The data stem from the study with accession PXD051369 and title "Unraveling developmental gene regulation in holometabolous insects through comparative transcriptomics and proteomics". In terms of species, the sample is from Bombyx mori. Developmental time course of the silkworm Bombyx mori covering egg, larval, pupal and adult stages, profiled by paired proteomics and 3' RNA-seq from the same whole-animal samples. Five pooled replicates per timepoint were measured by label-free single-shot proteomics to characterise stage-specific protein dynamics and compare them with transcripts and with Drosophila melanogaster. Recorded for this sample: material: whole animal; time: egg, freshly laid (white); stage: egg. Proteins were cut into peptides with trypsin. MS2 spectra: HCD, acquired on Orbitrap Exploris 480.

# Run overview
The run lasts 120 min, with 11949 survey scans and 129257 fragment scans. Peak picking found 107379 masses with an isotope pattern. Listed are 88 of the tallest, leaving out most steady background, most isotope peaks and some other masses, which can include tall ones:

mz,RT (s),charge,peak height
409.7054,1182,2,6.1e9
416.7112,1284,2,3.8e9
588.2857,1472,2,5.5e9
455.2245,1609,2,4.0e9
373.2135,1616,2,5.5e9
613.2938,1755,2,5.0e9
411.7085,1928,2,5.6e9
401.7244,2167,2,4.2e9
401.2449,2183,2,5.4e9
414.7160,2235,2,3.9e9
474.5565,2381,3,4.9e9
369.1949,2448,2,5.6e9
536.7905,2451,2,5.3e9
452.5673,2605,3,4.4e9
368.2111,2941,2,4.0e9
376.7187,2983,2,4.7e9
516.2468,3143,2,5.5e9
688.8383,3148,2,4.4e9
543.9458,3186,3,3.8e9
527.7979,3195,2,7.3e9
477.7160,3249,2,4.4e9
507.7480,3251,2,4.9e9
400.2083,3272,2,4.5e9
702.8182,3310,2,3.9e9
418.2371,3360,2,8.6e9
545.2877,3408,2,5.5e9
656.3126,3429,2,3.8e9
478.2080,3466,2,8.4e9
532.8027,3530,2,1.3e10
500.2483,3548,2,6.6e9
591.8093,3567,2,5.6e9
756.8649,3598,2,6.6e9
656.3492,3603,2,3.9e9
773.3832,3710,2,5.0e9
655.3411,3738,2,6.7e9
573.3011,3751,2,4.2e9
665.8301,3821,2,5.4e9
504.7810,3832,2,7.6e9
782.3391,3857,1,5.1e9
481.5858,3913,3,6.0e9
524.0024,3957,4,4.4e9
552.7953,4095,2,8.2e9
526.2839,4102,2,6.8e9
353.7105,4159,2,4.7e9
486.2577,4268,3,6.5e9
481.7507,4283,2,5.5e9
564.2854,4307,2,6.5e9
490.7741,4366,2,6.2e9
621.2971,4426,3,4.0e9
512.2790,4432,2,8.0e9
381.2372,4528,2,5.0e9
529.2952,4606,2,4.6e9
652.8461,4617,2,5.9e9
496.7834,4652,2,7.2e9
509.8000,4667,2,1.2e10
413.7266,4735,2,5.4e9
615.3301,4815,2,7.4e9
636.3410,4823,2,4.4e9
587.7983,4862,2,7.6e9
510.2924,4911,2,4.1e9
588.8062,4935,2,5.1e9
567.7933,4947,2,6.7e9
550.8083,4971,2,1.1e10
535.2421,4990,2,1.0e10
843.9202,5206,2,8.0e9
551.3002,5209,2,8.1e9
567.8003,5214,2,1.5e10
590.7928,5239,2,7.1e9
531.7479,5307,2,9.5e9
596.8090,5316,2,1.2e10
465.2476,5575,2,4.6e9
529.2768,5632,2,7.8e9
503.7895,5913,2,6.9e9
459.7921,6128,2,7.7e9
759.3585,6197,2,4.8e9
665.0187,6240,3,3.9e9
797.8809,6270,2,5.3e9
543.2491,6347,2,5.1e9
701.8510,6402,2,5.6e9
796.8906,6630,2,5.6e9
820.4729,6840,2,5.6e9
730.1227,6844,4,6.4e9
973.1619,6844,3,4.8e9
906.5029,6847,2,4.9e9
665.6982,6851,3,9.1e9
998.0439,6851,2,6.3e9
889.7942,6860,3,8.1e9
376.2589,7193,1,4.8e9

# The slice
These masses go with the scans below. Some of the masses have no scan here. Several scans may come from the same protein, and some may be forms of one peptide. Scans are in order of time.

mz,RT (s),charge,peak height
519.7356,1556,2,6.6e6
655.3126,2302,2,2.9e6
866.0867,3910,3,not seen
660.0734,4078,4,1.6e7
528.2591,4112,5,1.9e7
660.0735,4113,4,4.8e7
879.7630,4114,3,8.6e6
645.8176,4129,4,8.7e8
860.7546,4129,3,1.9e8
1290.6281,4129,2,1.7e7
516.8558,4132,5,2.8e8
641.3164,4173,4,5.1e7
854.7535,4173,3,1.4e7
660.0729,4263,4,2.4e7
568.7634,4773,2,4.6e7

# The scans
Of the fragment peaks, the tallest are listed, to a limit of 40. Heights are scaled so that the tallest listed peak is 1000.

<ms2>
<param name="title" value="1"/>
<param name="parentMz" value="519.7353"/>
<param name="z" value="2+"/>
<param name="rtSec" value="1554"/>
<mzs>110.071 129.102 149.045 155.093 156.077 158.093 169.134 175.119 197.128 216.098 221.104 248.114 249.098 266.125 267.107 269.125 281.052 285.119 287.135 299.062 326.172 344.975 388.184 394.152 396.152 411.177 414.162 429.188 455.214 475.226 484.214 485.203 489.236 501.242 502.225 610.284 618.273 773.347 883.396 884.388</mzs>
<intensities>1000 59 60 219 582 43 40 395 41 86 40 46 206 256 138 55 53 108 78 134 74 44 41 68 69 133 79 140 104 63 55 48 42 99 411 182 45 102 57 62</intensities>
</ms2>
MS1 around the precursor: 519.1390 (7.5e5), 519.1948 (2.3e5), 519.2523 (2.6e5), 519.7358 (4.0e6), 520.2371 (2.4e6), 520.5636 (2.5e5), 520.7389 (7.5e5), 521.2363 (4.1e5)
Peptide call: HQYPVEEH [secure]
Peak assignments: 156.077 is y1, 285.119 is y2, 414.162 is y3, 610.284 is y5, 773.347 is y6, 266.125 is b2, 429.188 is b3, 883.396 is b7, 267.107 is y2-H2O, 396.152 is y3-H2O, 248.114 is b2-H2O, 249.098 is b2-NH3, 411.177 is b3-H2O, 169.134 is internal PV-CO, 197.128 is internal PV, 326.172 is internal PVE, 455.214 is internal PVEE, 489.236 is internal YPVE, 110.071 is Imm-H

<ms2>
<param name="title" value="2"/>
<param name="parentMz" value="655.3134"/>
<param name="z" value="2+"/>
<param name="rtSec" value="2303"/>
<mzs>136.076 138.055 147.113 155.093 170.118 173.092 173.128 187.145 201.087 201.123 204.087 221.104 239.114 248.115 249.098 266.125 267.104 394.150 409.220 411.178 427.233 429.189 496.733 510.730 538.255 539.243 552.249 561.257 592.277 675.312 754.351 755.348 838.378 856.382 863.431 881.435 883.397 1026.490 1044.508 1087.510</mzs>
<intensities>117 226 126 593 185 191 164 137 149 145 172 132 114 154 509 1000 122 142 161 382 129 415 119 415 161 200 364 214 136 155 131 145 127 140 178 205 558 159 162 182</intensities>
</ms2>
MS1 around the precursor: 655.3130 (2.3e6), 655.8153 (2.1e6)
Relative to scan 1, this peptide measures about 271.16 Da heavier. Shared peaks include scan 1's b2, b3 and b7. Shifted by that mass: that scan's y1 to 427.233 (y4 here), y5 to 881.435 (y8 here), y6 to 1044.508 (y9 here).
Peptide call: HQYPVEEHTVA [secure]
Peak assignments: 427.233 is y4, 881.435 is y8, 1044.508 is y9, 266.125 is b2, 429.189 is b3, 754.351 is b6, 883.397 is b7, 510.730 is b8²⁺, 561.257 is b9²⁺, 409.220 is y4-H2O, 538.255 is y5-H2O, 863.431 is y8-H2O, 1026.490 is y9-H2O, 248.115 is b2-H2O, 249.098 is b2-NH3, 411.178 is b3-H2O, 552.249 is b9-H2O²⁺, 173.128 is internal TV-CO, 201.123 is internal TV, 221.104 is internal HT-H2O, 239.114 is internal HT, 592.277 is internal PVEEH, 136.076 is Imm-Y

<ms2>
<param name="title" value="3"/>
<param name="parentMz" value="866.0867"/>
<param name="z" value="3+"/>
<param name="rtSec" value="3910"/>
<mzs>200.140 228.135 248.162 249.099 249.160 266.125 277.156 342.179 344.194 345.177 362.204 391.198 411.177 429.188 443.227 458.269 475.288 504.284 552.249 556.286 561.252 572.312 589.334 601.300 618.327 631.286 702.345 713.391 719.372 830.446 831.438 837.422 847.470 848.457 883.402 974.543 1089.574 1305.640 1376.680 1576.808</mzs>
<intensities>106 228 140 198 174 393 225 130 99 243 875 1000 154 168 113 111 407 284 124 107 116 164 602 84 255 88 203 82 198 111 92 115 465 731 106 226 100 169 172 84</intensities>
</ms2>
Peptide call: HQYPVEEHTVATDDGYH(+15.99)LTVLR [outside chance]
Peak assignments: 974.543 is y8, 1089.574 is y9, 1305.640 is y11, 1376.680 is y12, 1576.808 is y14, 266.125 is b2, 429.188 is b3, 883.402 is b7, 561.252 is b9²⁺, 249.099 is b2-NH3, 411.177 is b3-H2O, 552.249 is b9-H2O²⁺

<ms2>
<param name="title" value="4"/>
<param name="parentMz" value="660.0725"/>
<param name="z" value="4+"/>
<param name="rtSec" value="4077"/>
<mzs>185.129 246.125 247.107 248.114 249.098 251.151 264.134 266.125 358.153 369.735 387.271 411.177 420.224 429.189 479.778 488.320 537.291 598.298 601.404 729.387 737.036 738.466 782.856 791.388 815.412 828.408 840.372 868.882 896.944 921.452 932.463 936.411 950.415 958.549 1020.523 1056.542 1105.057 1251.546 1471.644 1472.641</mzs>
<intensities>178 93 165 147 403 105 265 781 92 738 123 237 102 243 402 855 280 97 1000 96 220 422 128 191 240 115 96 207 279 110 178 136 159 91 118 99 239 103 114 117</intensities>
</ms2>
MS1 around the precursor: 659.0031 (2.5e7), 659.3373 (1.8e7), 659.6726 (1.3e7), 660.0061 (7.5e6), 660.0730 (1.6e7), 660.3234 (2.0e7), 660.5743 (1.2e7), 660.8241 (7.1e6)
Peptide call: HQYPVEEH(+57.02)TVATDDGYHLTVLR [outside chance]
Peak assignments: 387.271 is y3, 488.320 is y4, 601.404 is y5, 738.466 is y6, 369.735 is y6²⁺, 958.549 is y8, 479.778 is y8²⁺, 537.291 is y9²⁺, 1105.057 is y19²⁺, 737.036 is y19³⁺, 791.388 is y20³⁺, 266.125 is b2, 429.189 is b3, 782.856 is b13²⁺, 840.372 is b14²⁺, 868.882 is b15²⁺, 950.415 is b16²⁺, 248.114 is b2-H2O, 249.098 is b2-NH3, 411.177 is b3-H2O, 251.151 is internal HL, 358.153 is internal GYH

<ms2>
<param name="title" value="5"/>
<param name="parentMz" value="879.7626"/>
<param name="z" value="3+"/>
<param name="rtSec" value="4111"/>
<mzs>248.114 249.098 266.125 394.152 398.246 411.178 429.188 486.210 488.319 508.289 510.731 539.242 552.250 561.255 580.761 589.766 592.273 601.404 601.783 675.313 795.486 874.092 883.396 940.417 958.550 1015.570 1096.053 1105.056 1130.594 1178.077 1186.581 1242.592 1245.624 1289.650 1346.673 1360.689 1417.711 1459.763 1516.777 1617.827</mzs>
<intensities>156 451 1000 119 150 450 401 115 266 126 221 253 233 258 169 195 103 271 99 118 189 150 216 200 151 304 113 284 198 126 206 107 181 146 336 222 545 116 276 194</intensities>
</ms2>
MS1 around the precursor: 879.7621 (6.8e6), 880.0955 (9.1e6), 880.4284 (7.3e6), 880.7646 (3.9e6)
Against scan 2, the neutral mass is about 1327.65 Da heavier. Shared peaks include scan 2's b2, b3, b7, b8²⁺ and b9²⁺.
Peptide call: HQYPVEEHTVATDDGYH(+57.02)LTVLR [probable]
Peak assignments: 488.319 is y4, 601.404 is y5, 795.486 is y6, 398.246 is y6²⁺, 958.550 is y7, 1015.570 is y8, 508.289 is y8²⁺, 1130.594 is y9, 1245.624 is y10, 1346.673 is y11, 1417.711 is y12, 1516.777 is y13, 1617.827 is y14, 1105.056 is y19²⁺, 1186.581 is y20²⁺, 266.125 is b2, 429.188 is b3, 883.396 is b7, 510.731 is b8²⁺, 561.255 is b9²⁺, 1096.053 is y19-H2O²⁺, 1178.077 is y20-NH3²⁺, 248.114 is b2-H2O, 249.098 is b2-NH3, 411.178 is b3-H2O, 552.250 is b9-H2O²⁺, 601.783 is b10-H2O²⁺, 874.092 is p-NH3³⁺, 592.273 is internal PVEEH

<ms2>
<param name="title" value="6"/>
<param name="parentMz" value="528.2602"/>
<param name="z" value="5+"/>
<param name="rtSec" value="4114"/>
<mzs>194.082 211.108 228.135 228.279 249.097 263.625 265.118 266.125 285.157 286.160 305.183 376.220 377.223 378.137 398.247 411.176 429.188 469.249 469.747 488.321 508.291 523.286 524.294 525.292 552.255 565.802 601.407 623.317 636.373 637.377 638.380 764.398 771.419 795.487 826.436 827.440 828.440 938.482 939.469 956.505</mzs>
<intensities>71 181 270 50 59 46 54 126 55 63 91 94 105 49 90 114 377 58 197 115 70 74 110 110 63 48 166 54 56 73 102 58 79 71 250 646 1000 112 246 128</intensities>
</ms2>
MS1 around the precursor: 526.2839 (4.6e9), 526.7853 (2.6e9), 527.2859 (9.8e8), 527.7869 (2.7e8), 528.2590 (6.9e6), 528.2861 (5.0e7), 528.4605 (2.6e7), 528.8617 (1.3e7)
Peptide call: HQYPVEEHTVATDDGYH(+57.02)LTVLR [uncertain]
Peak assignments: 488.321 is y4, 601.407 is y5, 795.487 is y6, 398.247 is y6²⁺, 508.291 is y8²⁺, 565.802 is y9²⁺, 623.317 is y10²⁺, 266.125 is b2, 429.188 is b3, 263.625 is b4²⁺, 249.097 is b2-NH3, 411.176 is b3-H2O, 552.255 is b9-H2O²⁺

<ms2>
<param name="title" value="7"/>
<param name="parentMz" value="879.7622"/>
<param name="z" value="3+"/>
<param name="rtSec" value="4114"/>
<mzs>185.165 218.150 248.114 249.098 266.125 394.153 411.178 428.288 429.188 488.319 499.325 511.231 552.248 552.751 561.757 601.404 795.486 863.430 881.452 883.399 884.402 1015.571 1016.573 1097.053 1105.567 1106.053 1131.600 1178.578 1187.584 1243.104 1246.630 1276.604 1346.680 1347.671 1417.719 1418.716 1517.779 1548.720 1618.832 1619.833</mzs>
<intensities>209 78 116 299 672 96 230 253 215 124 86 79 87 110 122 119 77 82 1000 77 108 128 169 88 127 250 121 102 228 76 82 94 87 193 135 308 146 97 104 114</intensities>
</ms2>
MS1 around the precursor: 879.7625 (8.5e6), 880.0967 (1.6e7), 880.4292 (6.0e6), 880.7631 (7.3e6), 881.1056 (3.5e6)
Peptide call: HQYPVEEHTVATDDGYH(+57.02)LTVLR [uncertain]
Peak assignments: 488.319 is y4, 601.404 is y5, 795.486 is y6, 1015.571 is y8, 1346.680 is y11, 1417.719 is y12, 266.125 is b2, 429.188 is b3, 883.399 is b7, 248.114 is b2-H2O, 249.098 is b2-NH3, 411.178 is b3-H2O, 552.248 is b9-H2O²⁺, 552.751 is b9-NH3²⁺

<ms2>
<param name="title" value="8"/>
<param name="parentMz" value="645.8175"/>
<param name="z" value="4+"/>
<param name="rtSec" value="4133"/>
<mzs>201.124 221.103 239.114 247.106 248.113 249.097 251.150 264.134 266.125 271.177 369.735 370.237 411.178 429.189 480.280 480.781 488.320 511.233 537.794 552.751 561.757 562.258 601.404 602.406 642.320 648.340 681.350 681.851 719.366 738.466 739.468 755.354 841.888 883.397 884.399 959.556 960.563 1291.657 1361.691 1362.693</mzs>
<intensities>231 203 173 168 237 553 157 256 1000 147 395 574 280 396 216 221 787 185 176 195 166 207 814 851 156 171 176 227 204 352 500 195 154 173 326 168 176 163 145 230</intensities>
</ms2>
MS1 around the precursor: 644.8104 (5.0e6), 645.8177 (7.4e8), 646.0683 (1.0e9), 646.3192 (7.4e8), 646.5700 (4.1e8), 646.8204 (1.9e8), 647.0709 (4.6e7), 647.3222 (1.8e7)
Against scan 5, the neutral mass is about 57.03 Da lighter. Recurring here: that scan's b2, b3, b7, y4 and y5. Moved by the same mass, divided by the ion's charge: scan 5's y6 to 738.466, y6²⁺ to 369.735.
Peptide call: HQYPVEEHTVATDDGYHLTVLR [probable]
Peak assignments: 488.320 is y4, 601.404 is y5, 738.466 is y6, 369.735 is y6²⁺, 266.125 is b2, 429.189 is b3, 883.397 is b7, 271.177 is y2-NH3, 248.113 is b2-H2O, 249.097 is b2-NH3, 411.178 is b3-H2O, 201.124 is internal TV, 221.103 is internal HT-H2O, 239.114 is internal HT, 251.150 is internal HL

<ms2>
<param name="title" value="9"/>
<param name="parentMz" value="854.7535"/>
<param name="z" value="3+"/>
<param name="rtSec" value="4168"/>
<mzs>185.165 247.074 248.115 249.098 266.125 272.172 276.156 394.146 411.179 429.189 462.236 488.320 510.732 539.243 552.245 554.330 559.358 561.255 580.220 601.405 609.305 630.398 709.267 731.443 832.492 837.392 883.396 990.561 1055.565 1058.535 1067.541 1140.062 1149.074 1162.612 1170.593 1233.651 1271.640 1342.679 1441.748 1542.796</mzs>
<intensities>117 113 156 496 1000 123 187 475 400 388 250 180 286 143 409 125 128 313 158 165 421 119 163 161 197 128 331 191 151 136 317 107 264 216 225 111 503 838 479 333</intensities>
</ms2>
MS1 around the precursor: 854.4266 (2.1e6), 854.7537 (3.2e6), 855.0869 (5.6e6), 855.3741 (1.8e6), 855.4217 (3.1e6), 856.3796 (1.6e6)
Relative to scan 8, the neutral mass is about 18.00 Da lighter. Shared peaks include scan 8's b2, b3, b7, y4 and y5.
Peptide call: HQYPVEEHTVATDD(-18.01)GYHLTVLR [favoured]
Peak assignments: 488.320 is y4, 601.405 is y5, 1055.565 is y9, 1170.593 is y10, 1271.640 is y11, 1342.679 is y12, 1441.748 is y13, 1542.796 is y14, 1067.541 is y19²⁺, 1149.074 is y20²⁺, 266.125 is b2, 429.189 is b3, 883.396 is b7, 510.732 is b8²⁺, 561.255 is b9²⁺, 1058.535 is y19-H2O²⁺, 1140.062 is y20-H2O²⁺, 248.115 is b2-H2O, 249.098 is b2-NH3, 411.179 is b3-H2O, 552.245 is b9-H2O²⁺

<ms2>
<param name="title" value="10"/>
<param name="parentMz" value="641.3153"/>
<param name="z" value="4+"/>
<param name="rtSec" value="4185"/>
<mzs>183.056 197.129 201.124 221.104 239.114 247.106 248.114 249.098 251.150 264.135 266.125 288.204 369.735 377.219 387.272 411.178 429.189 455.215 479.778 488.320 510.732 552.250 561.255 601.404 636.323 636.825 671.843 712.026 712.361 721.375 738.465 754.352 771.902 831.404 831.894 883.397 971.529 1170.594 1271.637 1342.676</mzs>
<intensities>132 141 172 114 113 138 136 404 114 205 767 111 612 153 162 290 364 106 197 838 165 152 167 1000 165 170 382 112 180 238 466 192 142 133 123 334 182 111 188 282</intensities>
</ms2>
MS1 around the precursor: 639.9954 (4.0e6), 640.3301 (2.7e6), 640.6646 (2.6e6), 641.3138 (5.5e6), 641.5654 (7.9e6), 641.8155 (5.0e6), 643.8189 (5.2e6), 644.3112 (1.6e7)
Peptide call: HQYPVEEHTVATD(-18.01)DGYHLTVLR [uncertain] or HQYPVEEHTVATDD(-18.01)GYHLTVLR [uncertain] or HQYPVEEHTVAT(-18.01)DDGYHLTVLR [outside chance]
Peak assignments (first sequence): 288.204 is y2, 387.272 is y3, 488.320 is y4, 601.404 is y5, 738.465 is y6, 369.735 is y6²⁺, 479.778 is y8²⁺, 1170.594 is y10, 1271.637 is y11, 636.323 is y11²⁺, 1342.676 is y12, 671.843 is y12²⁺, 721.375 is y13²⁺, 771.902 is y14²⁺, 712.026 is y19³⁺, 266.125 is b2, 429.189 is b3, 754.352 is b6, 883.397 is b7, 510.732 is b8²⁺, 561.255 is b9²⁺, 248.114 is b2-H2O, 249.098 is b2-NH3, 411.178 is b3-H2O, 552.250 is b9-H2O²⁺, 197.129 is internal PV, 201.124 is internal TV, 221.104 is internal HT-H2O, 239.114 is internal HT, 251.150 is internal HL, 455.215 is internal PVEE, 636.825 is y11²⁺ isotope, 712.361 is y19³⁺ isotope

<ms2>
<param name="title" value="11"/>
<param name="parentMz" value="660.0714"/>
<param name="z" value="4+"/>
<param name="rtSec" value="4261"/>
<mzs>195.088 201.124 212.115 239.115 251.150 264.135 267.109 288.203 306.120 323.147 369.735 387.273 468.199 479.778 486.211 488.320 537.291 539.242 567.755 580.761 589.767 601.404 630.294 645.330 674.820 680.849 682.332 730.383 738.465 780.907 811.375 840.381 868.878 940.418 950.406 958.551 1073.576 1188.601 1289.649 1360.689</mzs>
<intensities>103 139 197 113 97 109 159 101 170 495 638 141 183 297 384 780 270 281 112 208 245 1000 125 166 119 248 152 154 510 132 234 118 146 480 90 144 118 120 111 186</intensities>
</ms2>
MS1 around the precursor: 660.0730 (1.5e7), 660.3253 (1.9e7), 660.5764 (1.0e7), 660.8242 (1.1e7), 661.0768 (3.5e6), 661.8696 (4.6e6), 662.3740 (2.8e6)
Compared with scan 8, the neutral mass is about 57.02 Da heavier. The peaks in common include scan 8's y4, y5, y6 and y6²⁺. Shifted by that mass: that scan's b2 to 323.147, b3 to 486.211, b7 to 940.418.
Peptide call: H(+57.02)QYPVEEHTVATDDGYHLTVLR [uncertain] or (+57.02)-HQYPVEEHTVATDDGYHLTVLR [outside chance]
Peak assignments (first sequence): 288.203 is y2, 387.273 is y3, 488.320 is y4, 601.404 is y5, 738.465 is y6, 369.735 is y6²⁺, 958.551 is y8, 479.778 is y8²⁺, 1073.576 is y9, 537.291 is y9²⁺, 1188.601 is y10, 1289.649 is y11, 645.330 is y11²⁺, 1360.689 is y12, 680.849 is y12²⁺, 730.383 is y13²⁺, 780.907 is y14²⁺, 323.147 is b2, 486.211 is b3, 682.332 is b5, 811.375 is b6, 940.418 is b7, 539.242 is b8²⁺, 589.767 is b9²⁺, 674.820 is b11²⁺, 868.878 is b15²⁺, 950.406 is b16²⁺, 306.120 is b2-NH3, 468.199 is b3-H2O, 580.761 is b9-H2O²⁺, 630.294 is b10-H2O²⁺, 201.124 is internal TV, 239.115 is internal HT, 251.150 is internal HL, 267.109 is internal EH

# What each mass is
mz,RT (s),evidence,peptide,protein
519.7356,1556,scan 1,HQYPVEEH,Egg-specific protein (Q17219)
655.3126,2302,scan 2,HQYPVEEHTVA,Egg-specific protein (Q17219)
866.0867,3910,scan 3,HQYPVEEHTVATDDGYH(+15.99)LTVLR (only a guess),"Egg-specific protein (Q17219), if the peptide is right"
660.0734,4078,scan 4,HQYPVEEH(+57.02)TVATDDGYHLTVLR (only a guess),"Egg-specific protein (Q17219), if the peptide is right"
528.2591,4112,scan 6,HQYPVEEHTVATDDGYH(+57.02)LTVLR (only a guess),"Egg-specific protein (Q17219), if the peptide is right"
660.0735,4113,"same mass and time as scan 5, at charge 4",HQYPVEEHTVATDDGYH(+57.02)LTVLR,Egg-specific protein (Q17219)
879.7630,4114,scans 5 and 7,HQYPVEEHTVATDDGYH(+57.02)LTVLR,Egg-specific protein (Q17219)
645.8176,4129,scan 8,HQYPVEEHTVATDDGYHLTVLR,Egg-specific protein (Q17219)
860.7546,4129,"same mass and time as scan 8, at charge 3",HQYPVEEHTVATDDGYHLTVLR,Egg-specific protein (Q17219)
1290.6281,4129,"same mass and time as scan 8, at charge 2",HQYPVEEHTVATDDGYHLTVLR,Egg-specific protein (Q17219)
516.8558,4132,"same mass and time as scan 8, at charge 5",HQYPVEEHTVATDDGYHLTVLR,Egg-specific protein (Q17219)
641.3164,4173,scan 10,HQYPVEEHTVATD(-18.01)DGYHLTVLR (site uncertain),Egg-specific protein (Q17219)
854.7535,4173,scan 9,HQYPVEEHTVATDD(-18.01)GYHLTVLR (uncertain),"Egg-specific protein (Q17219), if the peptide is right"
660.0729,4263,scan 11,H(+57.02)QYPVEEHTVATDDGYHLTVLR (site uncertain),Egg-specific protein (Q17219)
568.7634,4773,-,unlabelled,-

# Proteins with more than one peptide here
- Scans 1, 2, 5, 8, 10 and 11: 3 peptides of Egg-specific protein (693022, Q17219). These scans cover residues 199-220 of its 559 residues. Scans 3, 4, 6, 7 and 9 may belong here too.